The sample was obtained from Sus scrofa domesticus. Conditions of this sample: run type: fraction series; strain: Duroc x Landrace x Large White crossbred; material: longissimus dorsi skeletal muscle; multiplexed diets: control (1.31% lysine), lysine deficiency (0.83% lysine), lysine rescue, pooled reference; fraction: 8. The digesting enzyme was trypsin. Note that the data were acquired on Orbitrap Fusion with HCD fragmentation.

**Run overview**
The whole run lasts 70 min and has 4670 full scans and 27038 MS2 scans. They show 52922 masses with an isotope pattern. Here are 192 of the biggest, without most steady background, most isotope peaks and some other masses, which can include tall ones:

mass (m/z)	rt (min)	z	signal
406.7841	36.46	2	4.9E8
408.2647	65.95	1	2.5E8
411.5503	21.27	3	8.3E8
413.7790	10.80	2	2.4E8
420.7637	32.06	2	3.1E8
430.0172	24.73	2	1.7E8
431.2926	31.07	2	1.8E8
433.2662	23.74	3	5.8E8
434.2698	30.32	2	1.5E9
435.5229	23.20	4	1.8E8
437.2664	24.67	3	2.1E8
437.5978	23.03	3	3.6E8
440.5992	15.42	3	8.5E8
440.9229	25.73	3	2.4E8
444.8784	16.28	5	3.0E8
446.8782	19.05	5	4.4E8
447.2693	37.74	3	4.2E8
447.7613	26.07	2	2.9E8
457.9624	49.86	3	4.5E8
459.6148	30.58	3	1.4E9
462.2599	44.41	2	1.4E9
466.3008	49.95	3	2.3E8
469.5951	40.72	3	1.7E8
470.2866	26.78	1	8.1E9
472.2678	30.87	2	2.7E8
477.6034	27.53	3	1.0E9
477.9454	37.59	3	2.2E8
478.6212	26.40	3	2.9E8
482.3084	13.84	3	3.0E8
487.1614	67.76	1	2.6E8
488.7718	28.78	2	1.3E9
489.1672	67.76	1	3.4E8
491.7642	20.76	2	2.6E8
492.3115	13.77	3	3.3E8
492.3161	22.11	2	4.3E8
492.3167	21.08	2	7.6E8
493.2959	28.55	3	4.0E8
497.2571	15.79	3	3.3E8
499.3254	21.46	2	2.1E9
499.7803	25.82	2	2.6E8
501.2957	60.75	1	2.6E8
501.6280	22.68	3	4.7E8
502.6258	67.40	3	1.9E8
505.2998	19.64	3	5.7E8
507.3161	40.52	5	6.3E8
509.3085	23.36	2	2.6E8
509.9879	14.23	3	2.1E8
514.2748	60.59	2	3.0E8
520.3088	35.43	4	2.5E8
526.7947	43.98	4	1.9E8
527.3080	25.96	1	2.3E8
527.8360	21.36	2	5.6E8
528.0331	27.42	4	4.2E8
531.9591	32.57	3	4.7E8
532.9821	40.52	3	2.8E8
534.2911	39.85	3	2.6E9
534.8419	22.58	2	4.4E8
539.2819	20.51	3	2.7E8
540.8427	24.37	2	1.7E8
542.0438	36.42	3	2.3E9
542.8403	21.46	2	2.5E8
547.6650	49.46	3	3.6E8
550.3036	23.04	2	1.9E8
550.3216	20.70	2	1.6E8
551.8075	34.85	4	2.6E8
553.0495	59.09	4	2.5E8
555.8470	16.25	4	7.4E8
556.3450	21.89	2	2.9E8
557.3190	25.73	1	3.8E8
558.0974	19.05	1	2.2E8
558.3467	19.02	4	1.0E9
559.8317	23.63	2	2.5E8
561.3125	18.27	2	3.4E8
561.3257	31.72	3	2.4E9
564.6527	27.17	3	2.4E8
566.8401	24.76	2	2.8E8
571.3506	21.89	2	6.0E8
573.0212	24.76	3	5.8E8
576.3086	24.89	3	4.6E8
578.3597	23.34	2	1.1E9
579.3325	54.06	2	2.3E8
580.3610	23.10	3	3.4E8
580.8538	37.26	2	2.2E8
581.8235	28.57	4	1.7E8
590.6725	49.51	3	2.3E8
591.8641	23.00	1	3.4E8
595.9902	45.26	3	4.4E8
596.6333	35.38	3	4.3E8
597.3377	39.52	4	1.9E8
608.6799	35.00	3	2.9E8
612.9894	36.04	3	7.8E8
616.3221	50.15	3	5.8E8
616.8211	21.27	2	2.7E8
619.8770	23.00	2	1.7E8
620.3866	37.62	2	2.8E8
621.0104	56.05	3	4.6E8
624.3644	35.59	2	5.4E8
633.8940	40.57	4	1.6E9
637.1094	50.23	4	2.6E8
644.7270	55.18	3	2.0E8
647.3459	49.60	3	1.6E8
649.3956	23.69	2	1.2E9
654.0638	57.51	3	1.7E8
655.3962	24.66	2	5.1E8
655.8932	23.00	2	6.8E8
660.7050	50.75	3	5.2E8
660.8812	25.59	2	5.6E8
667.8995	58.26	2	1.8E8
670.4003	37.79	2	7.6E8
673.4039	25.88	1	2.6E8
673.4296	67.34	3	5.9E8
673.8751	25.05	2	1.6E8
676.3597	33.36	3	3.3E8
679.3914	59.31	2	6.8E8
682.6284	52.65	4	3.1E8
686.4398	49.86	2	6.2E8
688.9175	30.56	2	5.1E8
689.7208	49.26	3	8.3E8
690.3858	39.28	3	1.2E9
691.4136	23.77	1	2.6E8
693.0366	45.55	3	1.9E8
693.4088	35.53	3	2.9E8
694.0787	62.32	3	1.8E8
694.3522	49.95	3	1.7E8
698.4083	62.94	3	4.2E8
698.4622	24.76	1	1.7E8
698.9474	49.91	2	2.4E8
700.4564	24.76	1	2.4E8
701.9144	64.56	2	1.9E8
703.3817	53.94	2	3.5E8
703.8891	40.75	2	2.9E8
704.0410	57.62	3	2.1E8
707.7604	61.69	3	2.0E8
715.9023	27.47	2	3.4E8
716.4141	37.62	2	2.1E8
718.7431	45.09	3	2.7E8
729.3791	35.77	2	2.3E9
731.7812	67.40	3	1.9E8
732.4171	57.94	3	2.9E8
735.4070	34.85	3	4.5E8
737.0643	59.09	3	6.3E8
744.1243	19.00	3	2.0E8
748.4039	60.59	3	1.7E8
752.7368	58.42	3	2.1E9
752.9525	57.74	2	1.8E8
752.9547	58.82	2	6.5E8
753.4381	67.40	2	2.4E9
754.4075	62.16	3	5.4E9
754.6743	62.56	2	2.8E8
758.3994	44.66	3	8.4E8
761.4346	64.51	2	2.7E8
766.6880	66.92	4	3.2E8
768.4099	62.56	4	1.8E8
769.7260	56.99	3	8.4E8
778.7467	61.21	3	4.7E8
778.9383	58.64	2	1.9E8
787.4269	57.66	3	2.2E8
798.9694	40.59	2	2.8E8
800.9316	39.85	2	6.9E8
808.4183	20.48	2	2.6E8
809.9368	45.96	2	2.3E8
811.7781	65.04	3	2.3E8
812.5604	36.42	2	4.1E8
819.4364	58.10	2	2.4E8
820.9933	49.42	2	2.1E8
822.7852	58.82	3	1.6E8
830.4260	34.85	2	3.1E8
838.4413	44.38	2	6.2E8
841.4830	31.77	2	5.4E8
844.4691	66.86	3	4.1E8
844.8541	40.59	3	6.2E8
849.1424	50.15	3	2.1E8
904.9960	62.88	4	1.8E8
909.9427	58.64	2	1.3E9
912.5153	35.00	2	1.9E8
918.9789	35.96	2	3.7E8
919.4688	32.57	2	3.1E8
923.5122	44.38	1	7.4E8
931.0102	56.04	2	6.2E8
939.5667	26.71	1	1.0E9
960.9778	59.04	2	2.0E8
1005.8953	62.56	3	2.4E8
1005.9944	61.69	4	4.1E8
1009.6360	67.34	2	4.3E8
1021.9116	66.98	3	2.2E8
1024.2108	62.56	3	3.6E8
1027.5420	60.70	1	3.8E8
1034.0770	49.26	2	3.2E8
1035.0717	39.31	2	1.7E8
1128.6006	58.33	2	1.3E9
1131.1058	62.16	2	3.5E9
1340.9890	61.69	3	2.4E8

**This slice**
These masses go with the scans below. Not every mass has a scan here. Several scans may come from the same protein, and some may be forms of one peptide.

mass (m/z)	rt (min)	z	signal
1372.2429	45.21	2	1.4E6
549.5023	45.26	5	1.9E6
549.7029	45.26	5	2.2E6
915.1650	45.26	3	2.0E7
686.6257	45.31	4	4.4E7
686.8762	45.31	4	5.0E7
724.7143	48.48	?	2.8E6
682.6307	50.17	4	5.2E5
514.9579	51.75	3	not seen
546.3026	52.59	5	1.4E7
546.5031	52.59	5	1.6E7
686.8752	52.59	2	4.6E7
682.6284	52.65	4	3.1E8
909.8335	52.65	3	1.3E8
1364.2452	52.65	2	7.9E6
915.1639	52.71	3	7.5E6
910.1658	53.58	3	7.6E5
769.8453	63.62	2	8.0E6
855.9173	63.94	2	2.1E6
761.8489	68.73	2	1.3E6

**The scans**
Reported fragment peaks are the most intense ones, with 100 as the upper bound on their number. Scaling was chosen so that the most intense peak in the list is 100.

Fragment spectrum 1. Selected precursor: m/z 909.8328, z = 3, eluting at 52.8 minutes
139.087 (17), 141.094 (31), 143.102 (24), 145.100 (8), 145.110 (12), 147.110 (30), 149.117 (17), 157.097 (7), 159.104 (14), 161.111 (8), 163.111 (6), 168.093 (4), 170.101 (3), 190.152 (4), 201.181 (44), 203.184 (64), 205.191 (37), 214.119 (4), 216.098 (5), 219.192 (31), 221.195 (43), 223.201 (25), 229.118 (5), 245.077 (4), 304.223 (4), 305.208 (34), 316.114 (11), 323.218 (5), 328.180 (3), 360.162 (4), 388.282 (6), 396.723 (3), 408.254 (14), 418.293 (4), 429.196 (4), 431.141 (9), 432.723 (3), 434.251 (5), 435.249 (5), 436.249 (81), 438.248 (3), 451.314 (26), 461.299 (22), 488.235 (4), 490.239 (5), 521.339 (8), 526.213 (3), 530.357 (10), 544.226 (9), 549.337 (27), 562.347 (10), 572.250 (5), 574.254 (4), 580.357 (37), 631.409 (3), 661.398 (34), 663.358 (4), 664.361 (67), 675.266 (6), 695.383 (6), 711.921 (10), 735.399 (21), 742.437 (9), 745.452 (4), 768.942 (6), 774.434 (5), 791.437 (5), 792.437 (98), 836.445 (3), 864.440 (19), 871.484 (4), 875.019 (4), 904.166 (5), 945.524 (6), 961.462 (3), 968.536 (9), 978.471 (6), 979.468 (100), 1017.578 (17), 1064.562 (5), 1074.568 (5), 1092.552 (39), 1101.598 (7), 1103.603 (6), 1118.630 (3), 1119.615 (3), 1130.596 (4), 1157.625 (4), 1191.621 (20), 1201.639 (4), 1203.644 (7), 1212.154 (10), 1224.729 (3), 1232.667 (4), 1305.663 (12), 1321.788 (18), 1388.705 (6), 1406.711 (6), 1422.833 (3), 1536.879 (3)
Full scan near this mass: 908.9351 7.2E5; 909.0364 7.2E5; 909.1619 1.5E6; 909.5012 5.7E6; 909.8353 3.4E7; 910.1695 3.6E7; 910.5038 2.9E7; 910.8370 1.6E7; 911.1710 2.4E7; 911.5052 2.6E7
Best match: [iTRAQ8plex]-MLDAEDIVNTPK[iTRAQ8plex]PDEK[iTRAQ8plex]
ID confidence: 0.99
Competing matches: nothing close
Fragment matches:
451.314,y1
580.357,y2
695.383,y3
792.437,y4
396.723,y4(2+)
1224.729,y5
1321.788,y6
661.398,y6(2+)
1422.833,y7
711.921,y7(2+)
1536.879,y8
768.942,y8(2+)
875.019,y10(2+)
436.249,b1
549.337,b2
664.361,b3
735.399,b4
864.440,b5
979.468,b6
1092.552,b7
1191.621,b8
1305.663,b9
1406.711,b10
968.536,b12(2+)
1074.568,b14(2+)
562.347,y2-H2O
774.434,y4-H2O
961.462,b6-H2O
1388.705,b10-H2O
408.254,a1
521.339,a2
836.445,a5
1064.562,a7
904.166,precursor-NH3(3+)
214.119,int. VN
216.098,int. NT
229.118,int. LD
245.077,int. ED
316.114,int. DAE
429.196,int. LDAE
431.141,int. DAED
530.357,int. PK[iTRAQ8plex]
631.409,int. TPK[iTRAQ8plex]
742.437,int. PK[iTRAQ8plex]PD
745.452,int. NTPK[iTRAQ8plex]
871.484,int. PK[iTRAQ8plex]PDE

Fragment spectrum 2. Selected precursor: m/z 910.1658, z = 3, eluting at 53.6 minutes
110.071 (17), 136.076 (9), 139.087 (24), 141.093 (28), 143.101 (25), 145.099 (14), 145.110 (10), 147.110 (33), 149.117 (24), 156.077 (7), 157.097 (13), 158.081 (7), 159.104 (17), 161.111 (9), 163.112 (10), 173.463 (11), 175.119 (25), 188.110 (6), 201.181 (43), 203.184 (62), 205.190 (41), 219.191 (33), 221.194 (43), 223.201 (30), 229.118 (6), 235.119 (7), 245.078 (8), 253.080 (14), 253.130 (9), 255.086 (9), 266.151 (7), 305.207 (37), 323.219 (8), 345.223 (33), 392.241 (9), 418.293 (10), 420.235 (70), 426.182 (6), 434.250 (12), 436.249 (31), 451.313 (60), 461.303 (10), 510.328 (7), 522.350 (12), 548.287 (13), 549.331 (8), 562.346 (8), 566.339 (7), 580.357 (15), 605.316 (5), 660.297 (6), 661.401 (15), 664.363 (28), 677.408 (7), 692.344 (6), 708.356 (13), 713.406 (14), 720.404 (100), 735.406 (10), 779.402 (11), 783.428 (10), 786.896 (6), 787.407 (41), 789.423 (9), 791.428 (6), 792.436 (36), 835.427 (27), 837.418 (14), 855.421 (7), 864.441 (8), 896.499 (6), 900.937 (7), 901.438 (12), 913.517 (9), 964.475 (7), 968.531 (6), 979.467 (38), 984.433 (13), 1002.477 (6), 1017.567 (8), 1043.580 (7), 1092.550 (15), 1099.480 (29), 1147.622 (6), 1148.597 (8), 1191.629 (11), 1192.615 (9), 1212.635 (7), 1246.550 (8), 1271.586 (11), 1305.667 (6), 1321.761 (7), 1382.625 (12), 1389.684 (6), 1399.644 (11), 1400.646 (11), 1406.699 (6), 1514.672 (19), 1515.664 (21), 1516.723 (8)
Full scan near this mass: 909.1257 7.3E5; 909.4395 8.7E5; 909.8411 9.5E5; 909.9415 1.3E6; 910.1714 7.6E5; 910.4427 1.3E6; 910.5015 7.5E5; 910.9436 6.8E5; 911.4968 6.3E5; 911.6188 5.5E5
Best match: [iTRAQ8plex]-MLDAEDIVNTPK[iTRAQ8plex]PDEK[iTRAQ8plex] picked at isotope +1
ID confidence: 0.98
Competing matches: nothing close
Fragment matches:
451.313,y1
580.357,y2
792.436,y4
661.401,y6(2+)
436.249,b1
549.331,b2
664.363,b3
735.406,b4
864.441,b5
979.467,b6
1092.550,b7
1191.629,b8
1305.667,b9
1406.699,b10
968.531,b12(2+)
562.346,y2-H2O
1389.684,b10-NH3

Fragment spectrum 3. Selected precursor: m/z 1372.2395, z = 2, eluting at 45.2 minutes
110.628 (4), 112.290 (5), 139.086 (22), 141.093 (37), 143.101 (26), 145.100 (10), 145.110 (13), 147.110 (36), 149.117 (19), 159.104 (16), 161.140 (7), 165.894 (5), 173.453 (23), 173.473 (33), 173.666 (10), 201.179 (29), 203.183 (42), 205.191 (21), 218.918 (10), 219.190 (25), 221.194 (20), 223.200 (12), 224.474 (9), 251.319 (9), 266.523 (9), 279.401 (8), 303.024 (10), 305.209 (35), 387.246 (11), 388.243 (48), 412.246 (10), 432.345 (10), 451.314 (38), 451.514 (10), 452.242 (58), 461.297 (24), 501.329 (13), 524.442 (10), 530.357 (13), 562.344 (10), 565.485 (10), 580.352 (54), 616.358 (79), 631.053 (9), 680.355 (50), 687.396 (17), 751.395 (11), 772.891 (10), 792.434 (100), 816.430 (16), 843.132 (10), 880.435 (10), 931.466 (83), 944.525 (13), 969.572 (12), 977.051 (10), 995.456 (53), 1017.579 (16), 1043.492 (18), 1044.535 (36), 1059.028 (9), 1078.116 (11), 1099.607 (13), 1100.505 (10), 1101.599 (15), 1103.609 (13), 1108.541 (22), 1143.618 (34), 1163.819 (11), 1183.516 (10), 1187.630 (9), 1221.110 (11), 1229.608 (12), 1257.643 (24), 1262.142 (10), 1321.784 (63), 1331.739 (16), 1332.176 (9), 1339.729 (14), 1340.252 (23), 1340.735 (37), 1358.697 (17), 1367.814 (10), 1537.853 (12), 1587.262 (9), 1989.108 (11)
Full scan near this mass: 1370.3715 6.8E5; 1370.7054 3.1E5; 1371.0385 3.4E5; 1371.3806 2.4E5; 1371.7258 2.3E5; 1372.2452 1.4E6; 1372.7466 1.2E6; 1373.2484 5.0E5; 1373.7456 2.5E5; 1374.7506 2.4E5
Against scan 1, this peptide measures about 15.99 Da heavier. Recurring here: that scan's y1, y2, y4 and y6. Moved by the same mass: scan 1's b1 to 452.242, b3 to 680.355, b4 to 751.395, b5 to 880.435, b6 to 995.456.
Best match: [iTRAQ8plex]-M[Oxidation]LDAEDIVNTPK[iTRAQ8plex]PDEK[iTRAQ8plex]
ID confidence: 0.99
Competing matches: nothing close
Fragment matches:
451.314,y1
580.352,y2
792.434,y4
1321.784,y6
452.242,b1
680.355,b3
751.395,b4
880.435,b5
995.456,b6
1108.541,b7
562.344,y2-H2O
501.329,b2-CH4SO
616.358,b3-CH4SO
687.396,b4-CH4SO
816.430,b5-CH4SO
931.466,b6-CH4SO
1143.618,b8-CH4SO
1358.697,b10-CH4SO
305.209,intact tag

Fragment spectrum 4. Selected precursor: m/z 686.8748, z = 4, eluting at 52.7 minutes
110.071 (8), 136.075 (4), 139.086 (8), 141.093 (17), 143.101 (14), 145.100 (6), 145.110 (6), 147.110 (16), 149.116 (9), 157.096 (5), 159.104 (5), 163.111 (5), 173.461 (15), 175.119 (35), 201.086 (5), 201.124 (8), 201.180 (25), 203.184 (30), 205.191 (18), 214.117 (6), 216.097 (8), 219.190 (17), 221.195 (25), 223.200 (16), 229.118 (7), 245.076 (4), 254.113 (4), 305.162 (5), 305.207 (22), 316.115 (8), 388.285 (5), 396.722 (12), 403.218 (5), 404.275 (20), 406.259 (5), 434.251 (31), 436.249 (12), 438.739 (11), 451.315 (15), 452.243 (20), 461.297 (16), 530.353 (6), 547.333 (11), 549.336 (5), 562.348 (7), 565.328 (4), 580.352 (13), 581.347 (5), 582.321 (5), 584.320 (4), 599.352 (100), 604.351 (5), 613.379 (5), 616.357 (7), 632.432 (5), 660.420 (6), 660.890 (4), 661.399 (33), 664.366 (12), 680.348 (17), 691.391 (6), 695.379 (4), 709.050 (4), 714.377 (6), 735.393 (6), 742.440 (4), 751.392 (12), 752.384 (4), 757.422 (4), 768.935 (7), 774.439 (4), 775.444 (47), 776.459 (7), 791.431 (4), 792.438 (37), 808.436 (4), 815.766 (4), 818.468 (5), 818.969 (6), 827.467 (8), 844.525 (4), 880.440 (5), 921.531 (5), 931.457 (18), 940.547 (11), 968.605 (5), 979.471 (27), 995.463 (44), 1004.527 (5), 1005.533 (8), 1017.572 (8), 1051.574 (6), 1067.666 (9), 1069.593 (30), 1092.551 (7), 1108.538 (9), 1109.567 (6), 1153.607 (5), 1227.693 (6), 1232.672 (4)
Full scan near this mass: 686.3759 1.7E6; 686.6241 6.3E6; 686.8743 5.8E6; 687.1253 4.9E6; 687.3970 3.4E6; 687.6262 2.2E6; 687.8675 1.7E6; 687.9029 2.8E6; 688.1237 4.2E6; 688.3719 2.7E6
Best match: [iTRAQ8plex]-M[Oxidation]LDAEDIVNTPK[iTRAQ8plex]PDEK[iTRAQ8plex] picked at isotope +1
ID confidence: 0.90
Competing matches: [iTRAQ8plex]-M[Oxidation]LDAEDIVN[Deamidated]TPK[iTRAQ8plex]PDEK[iTRAQ8plex] (0.05)
Fragment matches (first sequence):
451.315,y1
580.352,y2
695.379,y3
792.438,y4
396.722,y4(2+)
661.399,y6(2+)
768.935,y8(2+)
818.468,y9(2+)
452.243,b1
565.328,b2
680.348,b3
751.392,b4
880.440,b5
995.463,b6
1108.538,b7
562.348,y2-H2O
774.439,y4-H2O
604.351,y5-NH3(2+)
616.357,b3-CH4SO
931.457,b6-CH4SO
305.207,intact tag
775.444,y4-H2O isotope
818.969,y9(2+) isotope

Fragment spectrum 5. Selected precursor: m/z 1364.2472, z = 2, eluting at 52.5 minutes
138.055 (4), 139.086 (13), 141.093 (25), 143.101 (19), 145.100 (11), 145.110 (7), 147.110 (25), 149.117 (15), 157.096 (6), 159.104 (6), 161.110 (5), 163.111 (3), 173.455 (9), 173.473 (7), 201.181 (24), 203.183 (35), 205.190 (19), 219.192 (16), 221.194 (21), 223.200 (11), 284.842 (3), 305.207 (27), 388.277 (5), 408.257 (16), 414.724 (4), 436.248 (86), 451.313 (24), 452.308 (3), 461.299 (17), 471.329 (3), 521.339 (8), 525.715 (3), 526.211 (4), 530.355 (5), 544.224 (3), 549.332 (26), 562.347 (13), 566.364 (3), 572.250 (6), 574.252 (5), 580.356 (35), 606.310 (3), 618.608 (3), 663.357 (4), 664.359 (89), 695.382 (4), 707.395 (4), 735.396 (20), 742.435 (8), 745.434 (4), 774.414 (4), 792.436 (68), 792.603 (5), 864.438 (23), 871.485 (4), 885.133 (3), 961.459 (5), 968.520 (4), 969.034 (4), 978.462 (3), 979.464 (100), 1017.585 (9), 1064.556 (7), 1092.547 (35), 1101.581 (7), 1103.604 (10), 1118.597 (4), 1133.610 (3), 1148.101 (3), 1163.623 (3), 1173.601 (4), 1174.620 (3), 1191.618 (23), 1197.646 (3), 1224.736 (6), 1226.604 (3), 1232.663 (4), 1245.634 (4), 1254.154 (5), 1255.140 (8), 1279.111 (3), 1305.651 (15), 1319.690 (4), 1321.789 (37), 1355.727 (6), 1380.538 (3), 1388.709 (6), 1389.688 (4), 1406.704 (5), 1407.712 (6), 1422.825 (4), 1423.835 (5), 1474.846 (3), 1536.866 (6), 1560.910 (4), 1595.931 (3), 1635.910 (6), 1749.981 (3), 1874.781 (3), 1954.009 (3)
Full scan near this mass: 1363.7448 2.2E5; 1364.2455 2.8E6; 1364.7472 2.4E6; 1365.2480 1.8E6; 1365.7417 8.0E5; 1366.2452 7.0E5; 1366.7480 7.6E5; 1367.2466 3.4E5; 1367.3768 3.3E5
Same neutral mass as scan 1, at another charge and at about the same time. The peaks in common include scan 1's y1, y2, y3, y4, y5, y6, y7 and y8.
Best match: [iTRAQ8plex]-MLDAEDIVNTPK[iTRAQ8plex]PDEK[iTRAQ8plex]
ID confidence: 0.99
Competing matches: nothing close
Fragment matches:
451.313,y1
580.356,y2
695.382,y3
792.436,y4
1224.736,y5
1321.789,y6
1422.825,y7
1536.866,y8
436.248,b1
549.332,b2
664.359,b3
735.396,b4
864.438,b5
979.464,b6
1092.547,b7
1191.618,b8
1305.651,b9
1406.704,b10
968.520,b12(2+)
562.347,y2-H2O
774.414,y4-H2O
961.459,b6-H2O
1173.601,b8-H2O
1388.709,b10-H2O
1389.688,b10-NH3
408.257,a1
521.339,a2
1064.556,a7
1163.623,a8
1355.727,precursor-NH3(2+)
530.355,int. PK[iTRAQ8plex]
742.435,int. PK[iTRAQ8plex]PD
1407.712,b10 isotope
1423.835,y7 isotope

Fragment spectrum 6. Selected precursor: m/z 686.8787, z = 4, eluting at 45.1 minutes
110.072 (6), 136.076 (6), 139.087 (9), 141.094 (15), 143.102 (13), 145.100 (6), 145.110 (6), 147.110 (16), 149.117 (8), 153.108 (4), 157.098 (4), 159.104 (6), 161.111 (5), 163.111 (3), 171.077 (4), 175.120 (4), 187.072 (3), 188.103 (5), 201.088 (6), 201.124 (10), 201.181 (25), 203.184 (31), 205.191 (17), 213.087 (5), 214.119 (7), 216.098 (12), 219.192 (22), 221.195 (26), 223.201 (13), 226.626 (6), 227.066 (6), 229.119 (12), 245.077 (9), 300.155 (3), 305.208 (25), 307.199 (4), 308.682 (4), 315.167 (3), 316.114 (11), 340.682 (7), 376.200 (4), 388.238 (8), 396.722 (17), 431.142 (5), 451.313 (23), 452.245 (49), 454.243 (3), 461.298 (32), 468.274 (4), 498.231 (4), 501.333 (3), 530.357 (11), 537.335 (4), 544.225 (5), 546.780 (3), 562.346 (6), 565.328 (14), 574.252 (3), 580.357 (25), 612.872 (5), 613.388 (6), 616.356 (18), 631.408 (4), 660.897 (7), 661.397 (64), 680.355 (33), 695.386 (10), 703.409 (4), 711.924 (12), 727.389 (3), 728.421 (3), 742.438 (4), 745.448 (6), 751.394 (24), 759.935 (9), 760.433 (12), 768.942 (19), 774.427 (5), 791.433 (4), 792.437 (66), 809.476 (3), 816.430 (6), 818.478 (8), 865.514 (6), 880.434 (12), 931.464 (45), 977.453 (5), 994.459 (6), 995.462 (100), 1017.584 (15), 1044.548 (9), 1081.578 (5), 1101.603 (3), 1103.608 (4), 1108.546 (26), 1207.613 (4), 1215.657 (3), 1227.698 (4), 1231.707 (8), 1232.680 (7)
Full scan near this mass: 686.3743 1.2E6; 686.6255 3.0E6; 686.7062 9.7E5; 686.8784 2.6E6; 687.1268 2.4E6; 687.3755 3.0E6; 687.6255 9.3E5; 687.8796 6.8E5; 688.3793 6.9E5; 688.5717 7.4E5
Best match: [iTRAQ8plex]-M[Oxidation]LDAEDIVNTPK[iTRAQ8plex]PDEK[iTRAQ8plex] picked at isotope +1
ID confidence: 0.99
Competing matches: nothing close
Fragment matches:
451.313,y1
580.357,y2
695.386,y3
792.437,y4
396.722,y4(2+)
612.872,y5(2+)
661.397,y6(2+)
711.924,y7(2+)
768.942,y8(2+)
818.478,y9(2+)
452.245,b1
565.328,b2
680.355,b3
751.394,b4
880.434,b5
995.462,b6
1108.546,b7
1207.613,b8
562.346,y2-H2O
774.427,y4-H2O
703.409,y7-NH3(2+)
759.935,y8-H2O(2+)
760.433,y8-NH3(2+)
809.476,y9-H2O(2+)
1081.578,y14-NH3(2+)
501.333,b2-CH4SO
616.356,b3-CH4SO
931.464,b6-CH4SO
977.453,b6-H2O
1044.548,b7-CH4SO
537.335,a2
187.072,int. DA
188.103,int. NT-CO
201.088,int. AE
201.124,int. LD-CO
213.087,int. PD
214.119,int. VN
216.098,int. NT
227.066,int. ED-H2O
229.119,int. LD
245.077,int. ED
300.155,int. LDA
315.167,int. VNT
316.114,int. DAE
431.142,int. DAED
530.357,int. PK[iTRAQ8plex]
631.408,int. TPK[iTRAQ8plex]
742.438,int. PK[iTRAQ8plex]PD
745.448,int. NTPK[iTRAQ8plex]

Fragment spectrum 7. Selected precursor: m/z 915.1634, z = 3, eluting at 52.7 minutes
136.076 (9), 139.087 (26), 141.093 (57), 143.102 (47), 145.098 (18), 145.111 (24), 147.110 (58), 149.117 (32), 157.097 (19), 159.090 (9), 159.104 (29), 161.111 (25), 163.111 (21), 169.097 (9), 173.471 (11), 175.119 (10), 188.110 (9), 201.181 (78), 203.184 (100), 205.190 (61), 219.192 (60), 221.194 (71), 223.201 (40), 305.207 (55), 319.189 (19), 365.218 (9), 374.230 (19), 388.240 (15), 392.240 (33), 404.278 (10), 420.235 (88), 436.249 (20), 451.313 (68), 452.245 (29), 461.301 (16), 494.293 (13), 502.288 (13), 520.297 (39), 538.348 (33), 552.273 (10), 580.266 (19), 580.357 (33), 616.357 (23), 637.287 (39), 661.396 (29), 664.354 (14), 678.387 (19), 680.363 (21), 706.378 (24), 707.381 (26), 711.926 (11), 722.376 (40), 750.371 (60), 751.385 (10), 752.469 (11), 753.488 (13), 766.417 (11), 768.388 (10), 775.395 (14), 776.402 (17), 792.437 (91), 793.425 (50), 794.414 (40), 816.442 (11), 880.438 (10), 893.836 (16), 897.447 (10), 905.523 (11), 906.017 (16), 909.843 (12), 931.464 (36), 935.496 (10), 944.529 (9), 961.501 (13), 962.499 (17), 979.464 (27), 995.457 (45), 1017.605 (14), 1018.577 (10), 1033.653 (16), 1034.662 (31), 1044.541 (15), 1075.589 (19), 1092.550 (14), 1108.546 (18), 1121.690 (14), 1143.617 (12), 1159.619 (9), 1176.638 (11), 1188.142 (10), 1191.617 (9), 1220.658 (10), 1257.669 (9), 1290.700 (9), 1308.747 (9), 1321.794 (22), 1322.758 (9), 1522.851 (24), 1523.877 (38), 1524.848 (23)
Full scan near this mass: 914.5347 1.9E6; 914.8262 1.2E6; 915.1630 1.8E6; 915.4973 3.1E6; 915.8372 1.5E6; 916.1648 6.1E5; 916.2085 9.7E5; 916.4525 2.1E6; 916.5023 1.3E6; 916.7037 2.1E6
The same neutral mass as scan 3, at another charge, but 7 min later. Shared peaks include scan 3's b4, b5, b6, b7, y1, y2, y4 and y6.
Best match: [iTRAQ8plex]-M[Oxidation]LDAEDIVNTPK[iTRAQ8plex]PDEK[iTRAQ8plex]
ID confidence: 0.99
Competing matches: nothing close
Fragment matches:
451.313,y1
580.357,y2
792.437,y4
1321.794,y6
661.396,y6(2+)
711.926,y7(2+)
452.245,b1
680.363,b3
751.385,b4
880.438,b5
995.457,b6
1108.546,b7
775.395,y4-NH3
616.357,b3-CH4SO
816.442,b5-CH4SO
931.464,b6-CH4SO
1044.541,b7-CH4SO
1143.617,b8-CH4SO
893.836,precursor-CH4SO(3+)

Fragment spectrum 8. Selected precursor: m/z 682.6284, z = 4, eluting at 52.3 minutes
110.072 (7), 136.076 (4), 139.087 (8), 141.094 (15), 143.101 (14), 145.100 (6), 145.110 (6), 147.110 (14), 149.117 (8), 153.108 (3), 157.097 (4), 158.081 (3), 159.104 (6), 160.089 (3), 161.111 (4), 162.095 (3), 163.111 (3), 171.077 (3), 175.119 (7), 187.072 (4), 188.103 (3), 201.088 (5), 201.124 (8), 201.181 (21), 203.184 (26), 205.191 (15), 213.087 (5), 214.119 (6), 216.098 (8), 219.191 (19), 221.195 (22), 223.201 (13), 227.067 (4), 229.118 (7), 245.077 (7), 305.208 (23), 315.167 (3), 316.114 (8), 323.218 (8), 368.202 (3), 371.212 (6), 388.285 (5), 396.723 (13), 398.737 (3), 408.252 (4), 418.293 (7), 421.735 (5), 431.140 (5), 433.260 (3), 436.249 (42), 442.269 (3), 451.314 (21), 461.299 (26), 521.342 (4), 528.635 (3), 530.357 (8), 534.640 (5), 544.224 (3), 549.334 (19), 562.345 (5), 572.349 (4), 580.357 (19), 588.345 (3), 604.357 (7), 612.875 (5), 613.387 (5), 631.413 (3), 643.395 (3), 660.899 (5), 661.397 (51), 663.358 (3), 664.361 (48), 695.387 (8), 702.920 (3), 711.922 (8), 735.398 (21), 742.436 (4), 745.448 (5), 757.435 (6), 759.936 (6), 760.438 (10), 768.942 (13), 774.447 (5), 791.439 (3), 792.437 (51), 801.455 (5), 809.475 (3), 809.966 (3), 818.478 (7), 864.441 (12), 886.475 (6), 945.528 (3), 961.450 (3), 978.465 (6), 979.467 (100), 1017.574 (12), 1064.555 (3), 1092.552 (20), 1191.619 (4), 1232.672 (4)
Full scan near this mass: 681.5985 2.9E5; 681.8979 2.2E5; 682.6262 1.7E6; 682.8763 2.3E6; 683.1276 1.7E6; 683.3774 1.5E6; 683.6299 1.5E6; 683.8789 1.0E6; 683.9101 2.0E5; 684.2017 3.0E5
Same neutral mass as scan 5, at another charge and at about the same time. The peaks in common include that scan's b5, b6, b7, b8, y1, y2, y3 and y4.
Best match: [iTRAQ8plex]-MLDAEDIVNTPK[iTRAQ8plex]PDEK[iTRAQ8plex]
ID confidence: 0.99
Competing matches: nothing close
Fragment matches:
451.314,y1
580.357,y2
695.387,y3
792.437,y4
396.723,y4(2+)
612.875,y5(2+)
661.397,y6(2+)
711.922,y7(2+)
768.942,y8(2+)
818.478,y9(2+)
436.249,b1
549.334,b2
664.361,b3
735.398,b4
864.441,b5
979.467,b6
1092.552,b7
1191.619,b8
562.345,y2-H2O
604.357,y5-NH3(2+)
702.920,y7-H2O(2+)
759.936,y8-H2O(2+)
809.475,y9-H2O(2+)
809.966,y9-NH3(2+)
961.450,b6-H2O
408.252,a1
521.342,a2
1064.555,a7
187.072,int. DA
188.103,int. NT-CO
201.088,int. AE
201.124,int. LD-CO
213.087,int. PD
214.119,int. VN
216.098,int. NT
227.067,int. ED-H2O
229.118,int. LD
245.077,int. ED
315.167,int. VNT
316.114,int. DAE
431.140,int. DAED
530.357,int. PK[iTRAQ8plex]
742.436,int. PK[iTRAQ8plex]PD
745.448,int. NTPK[iTRAQ8plex]
760.438,y8-H2O(2+) isotope

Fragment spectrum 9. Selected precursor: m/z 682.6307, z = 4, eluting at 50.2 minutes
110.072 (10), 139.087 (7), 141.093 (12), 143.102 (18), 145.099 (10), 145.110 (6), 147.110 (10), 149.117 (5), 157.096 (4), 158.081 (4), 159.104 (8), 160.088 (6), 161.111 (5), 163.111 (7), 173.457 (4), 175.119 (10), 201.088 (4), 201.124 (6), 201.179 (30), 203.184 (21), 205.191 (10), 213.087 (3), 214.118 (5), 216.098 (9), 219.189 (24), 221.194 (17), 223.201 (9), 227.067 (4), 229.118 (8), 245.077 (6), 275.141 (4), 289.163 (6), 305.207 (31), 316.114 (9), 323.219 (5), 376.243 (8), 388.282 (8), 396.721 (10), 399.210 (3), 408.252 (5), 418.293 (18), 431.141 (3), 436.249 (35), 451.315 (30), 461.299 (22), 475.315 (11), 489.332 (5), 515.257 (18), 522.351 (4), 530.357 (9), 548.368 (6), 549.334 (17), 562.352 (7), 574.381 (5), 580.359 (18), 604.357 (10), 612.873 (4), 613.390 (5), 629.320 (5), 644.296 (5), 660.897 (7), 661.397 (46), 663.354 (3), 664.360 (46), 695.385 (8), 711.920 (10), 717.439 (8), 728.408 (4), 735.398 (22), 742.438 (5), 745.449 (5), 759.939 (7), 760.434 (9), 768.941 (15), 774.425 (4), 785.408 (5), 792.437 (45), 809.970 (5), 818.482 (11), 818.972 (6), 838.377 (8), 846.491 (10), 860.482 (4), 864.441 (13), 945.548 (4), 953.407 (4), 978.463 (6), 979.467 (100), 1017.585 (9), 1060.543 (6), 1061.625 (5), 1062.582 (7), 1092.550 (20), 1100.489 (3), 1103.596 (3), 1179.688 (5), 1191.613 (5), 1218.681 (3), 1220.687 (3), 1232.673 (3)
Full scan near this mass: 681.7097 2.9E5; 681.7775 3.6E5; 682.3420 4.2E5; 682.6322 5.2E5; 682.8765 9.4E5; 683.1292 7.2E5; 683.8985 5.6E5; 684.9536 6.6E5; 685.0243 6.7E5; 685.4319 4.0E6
Same precursor as scan 8, but 2 min earlier. Shared peaks include scan 8's y3, y4, y4(2+), y5(2+), y6(2+), y7(2+), y8(2+) and y9(2+).
Best match: [iTRAQ8plex]-MLDAEDIVNTPK[iTRAQ8plex]PDEK[iTRAQ8plex]
ID confidence: 0.99
Competing matches: nothing close
Fragment matches:
451.315,y1
580.359,y2
695.385,y3
792.437,y4
396.721,y4(2+)
612.873,y5(2+)
661.397,y6(2+)
711.920,y7(2+)
768.941,y8(2+)
818.482,y9(2+)
436.249,b1
549.334,b2
664.360,b3
735.398,b4
864.441,b5
979.467,b6
1092.550,b7
1191.613,b8
562.352,y2-H2O
774.425,y4-H2O
604.357,y5-NH3(2+)
759.939,y8-H2O(2+)
760.434,y8-NH3(2+)
809.970,y9-NH3(2+)
408.252,a1
201.088,int. AE
201.124,int. LD-CO
213.087,int. PD
214.118,int. VN
216.098,int. NT
227.067,int. ED-H2O
229.118,int. LD
245.077,int. ED
316.114,int. DAE
431.141,int. DAED
530.357,int. PK[iTRAQ8plex]
742.438,int. PK[iTRAQ8plex]PD
745.449,int. NTPK[iTRAQ8plex]

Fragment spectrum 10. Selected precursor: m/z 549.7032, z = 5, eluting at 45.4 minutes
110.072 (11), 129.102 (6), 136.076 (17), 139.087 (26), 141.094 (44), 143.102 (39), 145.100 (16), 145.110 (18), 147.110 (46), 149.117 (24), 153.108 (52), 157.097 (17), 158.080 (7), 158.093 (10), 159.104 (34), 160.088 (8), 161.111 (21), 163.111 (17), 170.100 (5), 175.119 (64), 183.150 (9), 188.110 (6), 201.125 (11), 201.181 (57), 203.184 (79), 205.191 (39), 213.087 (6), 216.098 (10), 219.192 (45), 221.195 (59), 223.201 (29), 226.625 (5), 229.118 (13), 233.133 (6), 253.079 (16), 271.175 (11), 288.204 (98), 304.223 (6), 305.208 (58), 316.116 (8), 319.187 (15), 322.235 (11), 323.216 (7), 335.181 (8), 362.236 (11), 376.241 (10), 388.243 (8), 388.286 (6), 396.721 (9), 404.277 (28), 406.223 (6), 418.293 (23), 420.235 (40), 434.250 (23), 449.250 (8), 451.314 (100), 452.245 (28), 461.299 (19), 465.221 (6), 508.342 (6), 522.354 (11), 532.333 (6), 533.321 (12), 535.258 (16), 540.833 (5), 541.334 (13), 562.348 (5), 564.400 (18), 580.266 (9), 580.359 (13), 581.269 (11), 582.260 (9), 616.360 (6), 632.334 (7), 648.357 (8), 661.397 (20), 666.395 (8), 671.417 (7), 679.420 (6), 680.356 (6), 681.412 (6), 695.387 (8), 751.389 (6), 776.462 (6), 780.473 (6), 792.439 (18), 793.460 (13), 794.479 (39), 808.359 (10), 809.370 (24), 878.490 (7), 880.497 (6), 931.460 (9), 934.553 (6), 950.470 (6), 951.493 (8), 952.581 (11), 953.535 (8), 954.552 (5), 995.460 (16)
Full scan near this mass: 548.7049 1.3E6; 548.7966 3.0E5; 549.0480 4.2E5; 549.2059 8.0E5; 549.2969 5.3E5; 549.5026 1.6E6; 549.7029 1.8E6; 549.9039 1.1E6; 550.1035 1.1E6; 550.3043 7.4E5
Best match: [iTRAQ8plex]-M[Oxidation]LDAEDIVNTPK[iTRAQ8plex]PDEK[iTRAQ8plex] picked at isotope +1
ID confidence: 0.85
Competing matches: nothing close
Fragment matches:
451.314,y1
580.359,y2
695.387,y3
792.439,y4
396.721,y4(2+)
661.397,y6(2+)
452.245,b1
680.356,b3
751.389,b4
995.460,b6
562.348,y2-H2O
616.360,b3-CH4SO
931.460,b6-CH4SO

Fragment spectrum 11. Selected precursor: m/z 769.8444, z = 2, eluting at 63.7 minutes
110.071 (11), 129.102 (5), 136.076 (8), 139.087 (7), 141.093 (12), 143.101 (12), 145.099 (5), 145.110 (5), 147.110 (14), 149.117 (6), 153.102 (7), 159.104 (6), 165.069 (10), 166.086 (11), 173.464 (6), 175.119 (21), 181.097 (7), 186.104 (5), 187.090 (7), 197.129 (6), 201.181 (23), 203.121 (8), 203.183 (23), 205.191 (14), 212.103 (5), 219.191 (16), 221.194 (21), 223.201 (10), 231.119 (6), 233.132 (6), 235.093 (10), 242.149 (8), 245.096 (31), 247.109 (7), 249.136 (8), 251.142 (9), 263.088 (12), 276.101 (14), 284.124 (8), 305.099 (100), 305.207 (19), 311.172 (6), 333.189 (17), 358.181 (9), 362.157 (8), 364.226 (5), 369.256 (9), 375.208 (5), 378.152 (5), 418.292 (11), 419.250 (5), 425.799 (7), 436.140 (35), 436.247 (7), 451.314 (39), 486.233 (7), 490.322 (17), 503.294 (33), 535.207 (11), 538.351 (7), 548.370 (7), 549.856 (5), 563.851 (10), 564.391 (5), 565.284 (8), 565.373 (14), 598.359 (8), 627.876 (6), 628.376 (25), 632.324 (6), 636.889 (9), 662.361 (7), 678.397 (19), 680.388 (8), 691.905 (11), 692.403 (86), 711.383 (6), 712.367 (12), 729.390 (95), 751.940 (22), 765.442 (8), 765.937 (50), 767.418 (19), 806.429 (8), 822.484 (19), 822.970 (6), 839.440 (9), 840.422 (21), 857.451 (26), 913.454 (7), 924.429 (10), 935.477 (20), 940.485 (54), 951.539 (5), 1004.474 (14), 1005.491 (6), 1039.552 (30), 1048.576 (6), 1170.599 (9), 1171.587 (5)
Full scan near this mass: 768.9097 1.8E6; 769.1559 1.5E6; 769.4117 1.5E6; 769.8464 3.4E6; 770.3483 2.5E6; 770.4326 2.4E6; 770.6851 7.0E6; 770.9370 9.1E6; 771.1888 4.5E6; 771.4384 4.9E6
Best match: [Acetyl]-MMMVM[Oxidation]QPEGLGTR
ID confidence: 0.99
Competing matches: nothing close
Fragment matches:
175.119,y1
333.189,y3
503.294,y5
729.390,y7
857.451,y8
1004.474,y9
305.099,b2
436.140,b3
535.207,b4
711.383,y7-H2O
712.367,y7-NH3
839.440,y8-H2O
840.422,y8-NH3
940.485,y9-CH4SO
1039.552,y10-CH4SO
1170.599,y11-CH4SO
284.124,int. PEG
362.157,int. MMV
378.152,int. MVM[Oxidation]

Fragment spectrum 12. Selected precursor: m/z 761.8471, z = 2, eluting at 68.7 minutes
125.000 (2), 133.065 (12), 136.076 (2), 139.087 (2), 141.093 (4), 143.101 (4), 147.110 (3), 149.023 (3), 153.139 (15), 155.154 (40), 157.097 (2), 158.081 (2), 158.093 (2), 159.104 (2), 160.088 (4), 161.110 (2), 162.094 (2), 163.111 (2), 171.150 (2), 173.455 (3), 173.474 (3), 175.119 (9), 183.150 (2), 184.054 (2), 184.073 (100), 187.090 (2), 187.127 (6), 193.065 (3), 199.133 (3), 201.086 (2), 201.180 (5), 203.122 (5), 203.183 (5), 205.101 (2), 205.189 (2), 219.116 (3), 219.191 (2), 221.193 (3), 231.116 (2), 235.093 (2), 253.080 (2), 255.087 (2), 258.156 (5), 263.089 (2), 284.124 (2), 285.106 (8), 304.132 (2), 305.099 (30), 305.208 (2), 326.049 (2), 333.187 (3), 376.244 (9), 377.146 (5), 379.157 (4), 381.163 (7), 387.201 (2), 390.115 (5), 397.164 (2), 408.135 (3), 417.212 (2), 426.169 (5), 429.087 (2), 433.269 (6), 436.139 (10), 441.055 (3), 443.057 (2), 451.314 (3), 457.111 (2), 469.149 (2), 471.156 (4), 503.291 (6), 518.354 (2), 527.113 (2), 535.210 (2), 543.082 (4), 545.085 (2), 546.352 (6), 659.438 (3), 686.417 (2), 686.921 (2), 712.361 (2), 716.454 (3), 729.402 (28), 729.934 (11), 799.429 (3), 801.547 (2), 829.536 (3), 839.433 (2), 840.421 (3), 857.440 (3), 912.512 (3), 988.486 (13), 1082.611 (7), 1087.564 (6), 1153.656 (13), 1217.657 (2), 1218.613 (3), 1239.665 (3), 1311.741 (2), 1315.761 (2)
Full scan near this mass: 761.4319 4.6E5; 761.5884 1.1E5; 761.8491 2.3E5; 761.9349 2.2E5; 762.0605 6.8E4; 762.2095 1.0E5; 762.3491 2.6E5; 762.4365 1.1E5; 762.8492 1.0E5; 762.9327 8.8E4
Against scan 11, the neutral mass is about 15.99 Da lighter. The peaks in common include scan 11's b2, b3, b4, y1, y3, y5, y7 and y8. Shifted by that mass: that scan's y9 to 988.486.
Best match: [Acetyl]-MMMVMQPEGLGTR
ID confidence: 0.99
Competing matches: nothing close
Fragment matches:
175.119,y1
333.187,y3
503.291,y5
729.402,y7
857.440,y8
988.486,y9
1087.564,y10
1218.613,y11
305.099,b2
436.139,b3
535.210,b4
158.093,y1-NH3
258.156,y2-H2O
712.361,y7-NH3
839.433,y8-H2O
840.421,y8-NH3
284.124,int. PEG

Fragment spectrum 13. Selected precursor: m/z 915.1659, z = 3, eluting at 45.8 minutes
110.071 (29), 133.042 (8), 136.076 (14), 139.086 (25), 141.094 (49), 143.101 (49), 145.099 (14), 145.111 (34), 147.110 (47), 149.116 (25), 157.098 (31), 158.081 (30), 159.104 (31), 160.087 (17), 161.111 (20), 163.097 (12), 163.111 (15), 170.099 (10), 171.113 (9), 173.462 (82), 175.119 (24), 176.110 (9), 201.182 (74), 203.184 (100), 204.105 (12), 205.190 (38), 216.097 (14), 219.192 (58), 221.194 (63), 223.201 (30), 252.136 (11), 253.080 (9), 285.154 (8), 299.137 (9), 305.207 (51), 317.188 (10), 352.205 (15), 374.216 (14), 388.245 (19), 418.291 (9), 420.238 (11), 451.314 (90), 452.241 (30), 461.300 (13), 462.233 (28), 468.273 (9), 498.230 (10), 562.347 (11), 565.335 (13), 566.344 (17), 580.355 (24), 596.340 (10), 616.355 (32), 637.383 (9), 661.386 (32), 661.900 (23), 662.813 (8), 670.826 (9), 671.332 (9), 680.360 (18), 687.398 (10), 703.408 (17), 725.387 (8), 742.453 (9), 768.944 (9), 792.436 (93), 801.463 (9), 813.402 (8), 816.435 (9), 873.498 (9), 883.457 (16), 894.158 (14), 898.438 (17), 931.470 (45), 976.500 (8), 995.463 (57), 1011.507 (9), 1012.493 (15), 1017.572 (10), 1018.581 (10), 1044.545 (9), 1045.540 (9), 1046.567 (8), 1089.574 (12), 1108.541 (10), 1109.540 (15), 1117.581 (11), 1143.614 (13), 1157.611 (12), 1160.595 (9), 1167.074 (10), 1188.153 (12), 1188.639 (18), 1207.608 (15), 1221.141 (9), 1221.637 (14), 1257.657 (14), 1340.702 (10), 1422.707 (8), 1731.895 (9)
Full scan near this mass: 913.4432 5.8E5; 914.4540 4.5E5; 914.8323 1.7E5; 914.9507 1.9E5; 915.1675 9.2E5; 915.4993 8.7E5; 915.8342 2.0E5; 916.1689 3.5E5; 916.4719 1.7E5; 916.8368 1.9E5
The same precursor as scan 7, but 7 min earlier. Shared peaks include scan 7's b1, b3, b6, b7, y1, y2, y4 and y6(2+).
Best match: [iTRAQ8plex]-M[Oxidation]LDAEDIVNTPK[iTRAQ8plex]PDEK[iTRAQ8plex]
ID confidence: 0.99
Competing matches: nothing close
Fragment matches:
451.314,y1
580.355,y2
792.436,y4
661.386,y6(2+)
768.944,y8(2+)
452.241,b1
565.335,b2
680.360,b3
995.463,b6
1108.541,b7
1207.608,b8
1422.707,b10
562.347,y2-H2O
703.408,y7-NH3(2+)
616.355,b3-CH4SO
687.398,b4-CH4SO
816.435,b5-CH4SO
1044.545,b7-CH4SO
1143.614,b8-CH4SO
1257.657,b9-CH4SO
1045.540,b7-CH4SO isotope

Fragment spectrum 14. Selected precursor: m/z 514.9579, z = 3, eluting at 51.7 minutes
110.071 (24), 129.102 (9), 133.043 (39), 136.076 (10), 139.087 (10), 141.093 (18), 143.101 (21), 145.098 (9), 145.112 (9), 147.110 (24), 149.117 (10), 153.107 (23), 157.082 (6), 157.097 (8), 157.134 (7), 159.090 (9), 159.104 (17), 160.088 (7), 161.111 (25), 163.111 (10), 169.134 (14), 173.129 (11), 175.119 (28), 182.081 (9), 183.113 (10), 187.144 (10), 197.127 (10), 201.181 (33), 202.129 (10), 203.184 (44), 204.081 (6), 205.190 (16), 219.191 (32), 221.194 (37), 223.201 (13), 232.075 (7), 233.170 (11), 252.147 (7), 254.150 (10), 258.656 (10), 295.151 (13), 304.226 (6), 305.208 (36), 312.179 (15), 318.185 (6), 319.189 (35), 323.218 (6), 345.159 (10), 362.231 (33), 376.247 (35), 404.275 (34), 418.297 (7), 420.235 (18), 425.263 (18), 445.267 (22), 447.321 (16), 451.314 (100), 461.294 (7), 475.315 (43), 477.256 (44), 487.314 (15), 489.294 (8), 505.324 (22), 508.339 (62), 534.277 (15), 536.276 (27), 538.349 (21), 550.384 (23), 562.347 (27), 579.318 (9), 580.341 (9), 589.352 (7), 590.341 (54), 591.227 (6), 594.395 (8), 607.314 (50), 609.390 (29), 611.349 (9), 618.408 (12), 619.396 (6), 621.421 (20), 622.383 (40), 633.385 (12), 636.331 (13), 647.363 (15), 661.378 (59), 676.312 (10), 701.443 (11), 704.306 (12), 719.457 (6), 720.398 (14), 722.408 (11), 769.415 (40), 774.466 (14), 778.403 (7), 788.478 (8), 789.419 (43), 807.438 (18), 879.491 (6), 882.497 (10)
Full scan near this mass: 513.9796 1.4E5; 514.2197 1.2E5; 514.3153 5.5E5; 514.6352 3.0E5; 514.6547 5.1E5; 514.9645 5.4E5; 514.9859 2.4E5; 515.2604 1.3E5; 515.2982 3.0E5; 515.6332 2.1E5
Best match: [iTRAQ8plex]-DGLALC[Carbamidomethyl]ALIHR
ID confidence: 0.99
Competing matches: nothing close
Fragment matches:
175.119,y1
312.179,y2
425.263,y3
538.349,y4
609.390,y5
769.415,y6
882.497,y7
420.235,b1
477.256,b2
590.341,b3
661.378,b4
774.466,b5
295.151,y2-NH3
562.347,a3
633.385,a4
345.159,int. ALC[Carbamidomethyl]
110.071,immonium H
133.043,immonium C(cam)

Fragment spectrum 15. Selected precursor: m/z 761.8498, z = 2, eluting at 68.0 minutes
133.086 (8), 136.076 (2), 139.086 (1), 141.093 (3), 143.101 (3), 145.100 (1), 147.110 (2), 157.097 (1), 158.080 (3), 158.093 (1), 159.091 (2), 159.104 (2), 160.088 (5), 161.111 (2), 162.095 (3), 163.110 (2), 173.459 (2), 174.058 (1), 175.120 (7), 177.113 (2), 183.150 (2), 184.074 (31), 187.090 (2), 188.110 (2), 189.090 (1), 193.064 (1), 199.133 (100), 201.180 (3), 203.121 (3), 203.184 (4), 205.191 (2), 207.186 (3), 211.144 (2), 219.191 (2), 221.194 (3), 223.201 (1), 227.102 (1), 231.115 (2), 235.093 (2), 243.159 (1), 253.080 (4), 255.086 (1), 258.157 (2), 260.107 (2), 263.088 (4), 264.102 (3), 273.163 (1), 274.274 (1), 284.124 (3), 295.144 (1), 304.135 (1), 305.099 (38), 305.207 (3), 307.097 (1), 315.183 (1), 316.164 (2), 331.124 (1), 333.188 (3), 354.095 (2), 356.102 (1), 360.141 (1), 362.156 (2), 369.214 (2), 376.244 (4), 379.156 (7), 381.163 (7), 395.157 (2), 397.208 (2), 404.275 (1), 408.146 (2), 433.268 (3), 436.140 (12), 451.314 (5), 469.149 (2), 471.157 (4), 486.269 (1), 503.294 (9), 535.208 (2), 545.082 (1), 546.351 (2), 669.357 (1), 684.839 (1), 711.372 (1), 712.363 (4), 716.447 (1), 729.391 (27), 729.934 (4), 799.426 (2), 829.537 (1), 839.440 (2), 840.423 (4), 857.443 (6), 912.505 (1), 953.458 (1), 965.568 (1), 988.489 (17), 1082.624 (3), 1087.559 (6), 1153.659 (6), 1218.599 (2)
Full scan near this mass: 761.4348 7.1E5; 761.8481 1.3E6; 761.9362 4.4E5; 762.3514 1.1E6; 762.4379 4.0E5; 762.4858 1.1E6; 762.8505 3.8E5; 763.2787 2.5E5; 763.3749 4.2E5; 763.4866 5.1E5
Same precursor as scan 12. Shared peaks include scan 12's y1, y3, y5, y7, y8, y9, y10 and y11.
Best match: [Acetyl]-MMMVMQPEGLGTR
ID confidence: 0.99
Competing matches: nothing close
Fragment matches:
175.120,y1
333.188,y3
503.294,y5
729.391,y7
857.443,y8
988.489,y9
1087.559,y10
1218.599,y11
174.058,b1
305.099,b2
436.140,b3
535.208,b4
158.093,y1-NH3
258.157,y2-H2O
316.164,y3-NH3
486.269,y5-NH3
711.372,y7-H2O
712.363,y7-NH3
839.440,y8-H2O
840.423,y8-NH3
408.146,a3
284.124,int. PEG
362.156,int. MMV
397.208,int. PEGL

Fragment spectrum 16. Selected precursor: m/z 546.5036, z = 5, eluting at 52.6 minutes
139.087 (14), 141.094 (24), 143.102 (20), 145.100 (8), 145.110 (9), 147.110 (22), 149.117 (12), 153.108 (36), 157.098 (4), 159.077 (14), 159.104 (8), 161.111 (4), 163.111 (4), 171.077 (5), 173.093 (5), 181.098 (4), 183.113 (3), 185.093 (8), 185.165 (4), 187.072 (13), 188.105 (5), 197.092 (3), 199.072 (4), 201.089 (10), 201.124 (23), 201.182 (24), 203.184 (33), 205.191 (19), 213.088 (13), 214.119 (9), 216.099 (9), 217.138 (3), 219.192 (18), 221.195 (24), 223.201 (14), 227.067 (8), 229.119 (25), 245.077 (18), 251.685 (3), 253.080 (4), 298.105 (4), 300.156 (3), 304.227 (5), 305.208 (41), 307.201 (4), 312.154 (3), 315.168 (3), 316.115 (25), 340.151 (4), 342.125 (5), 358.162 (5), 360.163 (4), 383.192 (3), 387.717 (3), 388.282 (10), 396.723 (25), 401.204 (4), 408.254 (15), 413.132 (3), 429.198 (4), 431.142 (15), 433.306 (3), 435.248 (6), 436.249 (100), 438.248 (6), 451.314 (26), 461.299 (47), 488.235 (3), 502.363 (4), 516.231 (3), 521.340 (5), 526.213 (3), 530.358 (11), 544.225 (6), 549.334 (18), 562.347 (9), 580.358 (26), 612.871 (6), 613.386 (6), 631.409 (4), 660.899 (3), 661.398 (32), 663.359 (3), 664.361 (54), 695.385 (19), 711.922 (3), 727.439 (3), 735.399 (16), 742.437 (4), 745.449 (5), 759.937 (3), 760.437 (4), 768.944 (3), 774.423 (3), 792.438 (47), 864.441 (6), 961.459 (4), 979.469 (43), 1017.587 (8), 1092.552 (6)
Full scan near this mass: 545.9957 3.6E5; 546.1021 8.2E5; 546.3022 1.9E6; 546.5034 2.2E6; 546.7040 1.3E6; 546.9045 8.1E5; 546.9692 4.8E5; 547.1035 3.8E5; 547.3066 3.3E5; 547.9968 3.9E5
Best match: [iTRAQ8plex]-MLDAEDIVNTPK[iTRAQ8plex]PDEK[iTRAQ8plex] picked at isotope +1
ID confidence: 0.98
Competing matches: nothing close
Fragment matches:
451.314,y1
580.358,y2
695.385,y3
792.438,y4
396.723,y4(2+)
612.871,y5(2+)
661.398,y6(2+)
711.922,y7(2+)
768.944,y8(2+)
436.249,b1
549.334,b2
664.361,b3
735.399,b4
864.441,b5
979.469,b6
1092.552,b7
433.306,y1-H2O
562.347,y2-H2O
774.423,y4-H2O
387.717,y4-H2O(2+)
759.937,y8-H2O(2+)
760.437,y8-NH3(2+)
961.459,b6-H2O
408.254,a1
521.340,a2
298.105,int. DAE-H2O
300.156,int. LDA
315.168,int. VNT
316.115,int. DAE
340.151,int. EDI-H2O
358.162,int. EDI
429.198,int. LDAE
431.142,int. DAED
631.409,int. TPK[iTRAQ8plex]
742.437,int. PK[iTRAQ8plex]PD
745.449,int. NTPK[iTRAQ8plex]

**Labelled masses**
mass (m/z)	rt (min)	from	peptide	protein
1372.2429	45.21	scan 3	[iTRAQ8plex]-M[Oxidation]LDAEDIVNTPK[iTRAQ8plex]PDEK[iTRAQ8plex]	Alpha-actinin-3 isoform 1 (A0A480ST41)
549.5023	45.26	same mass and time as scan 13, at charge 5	[iTRAQ8plex]-M[Oxidation]LDAEDIVNTPK[iTRAQ8plex]PDEK[iTRAQ8plex]	Alpha-actinin-3 isoform 1 (A0A480ST41)
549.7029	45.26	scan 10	[iTRAQ8plex]-M[Oxidation]LDAEDIVNTPK[iTRAQ8plex]PDEK[iTRAQ8plex] picked at isotope +1	Alpha-actinin-3 isoform 1 (A0A480ST41)
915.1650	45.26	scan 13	[iTRAQ8plex]-M[Oxidation]LDAEDIVNTPK[iTRAQ8plex]PDEK[iTRAQ8plex]	Alpha-actinin-3 isoform 1 (A0A480ST41)
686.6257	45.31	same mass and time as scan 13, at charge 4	[iTRAQ8plex]-M[Oxidation]LDAEDIVNTPK[iTRAQ8plex]PDEK[iTRAQ8plex]	Alpha-actinin-3 isoform 1 (A0A480ST41)
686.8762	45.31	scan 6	[iTRAQ8plex]-M[Oxidation]LDAEDIVNTPK[iTRAQ8plex]PDEK[iTRAQ8plex] picked at isotope +1	Alpha-actinin-3 isoform 1 (A0A480ST41)
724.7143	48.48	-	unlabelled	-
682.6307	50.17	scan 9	[iTRAQ8plex]-MLDAEDIVNTPK[iTRAQ8plex]PDEK[iTRAQ8plex]	Alpha-actinin-3 isoform 1 (A0A480ST41)
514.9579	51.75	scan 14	[iTRAQ8plex]-DGLALC[Carbamidomethyl]ALIHR	Alpha-actinin-3 isoform 1 (A0A480ST41)
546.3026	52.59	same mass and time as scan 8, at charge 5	[iTRAQ8plex]-MLDAEDIVNTPK[iTRAQ8plex]PDEK[iTRAQ8plex]	Alpha-actinin-3 isoform 1 (A0A480ST41)
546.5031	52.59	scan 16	[iTRAQ8plex]-MLDAEDIVNTPK[iTRAQ8plex]PDEK[iTRAQ8plex] picked at isotope +1	Alpha-actinin-3 isoform 1 (A0A480ST41)
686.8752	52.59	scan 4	[iTRAQ8plex]-M[Oxidation]LDAEDIVNTPK[iTRAQ8plex]PDEK[iTRAQ8plex] picked at isotope +1	Alpha-actinin-3 isoform 1 (A0A480ST41)
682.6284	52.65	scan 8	[iTRAQ8plex]-MLDAEDIVNTPK[iTRAQ8plex]PDEK[iTRAQ8plex]	Alpha-actinin-3 isoform 1 (A0A480ST41)
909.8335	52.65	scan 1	[iTRAQ8plex]-MLDAEDIVNTPK[iTRAQ8plex]PDEK[iTRAQ8plex]	Alpha-actinin-3 isoform 1 (A0A480ST41)
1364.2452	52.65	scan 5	[iTRAQ8plex]-MLDAEDIVNTPK[iTRAQ8plex]PDEK[iTRAQ8plex]	Alpha-actinin-3 isoform 1 (A0A480ST41)
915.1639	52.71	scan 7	[iTRAQ8plex]-M[Oxidation]LDAEDIVNTPK[iTRAQ8plex]PDEK[iTRAQ8plex]	Alpha-actinin-3 isoform 1 (A0A480ST41)
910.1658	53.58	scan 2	[iTRAQ8plex]-MLDAEDIVNTPK[iTRAQ8plex]PDEK[iTRAQ8plex] picked at isotope +1	Alpha-actinin-3 isoform 1 (A0A480ST41)
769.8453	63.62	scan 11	[Acetyl]-MMMVM[Oxidation]QPEGLGTR	Alpha-actinin-3 isoform 1 (A0A480ST41)
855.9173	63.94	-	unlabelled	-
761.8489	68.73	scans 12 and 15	[Acetyl]-MMMVMQPEGLGTR	Alpha-actinin-3 isoform 1 (A0A480ST41)

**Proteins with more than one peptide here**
- Scans 1, 2, 3, 4, 5, 6, 7, 8, 9, 10, 11, 12, 13, 14, 15 and 16: 3 peptides of Alpha-actinin-3 isoform 1 (A0A480ST41). These scans cover residues 1-13, 190-200 and 236-251 of its 904 residues.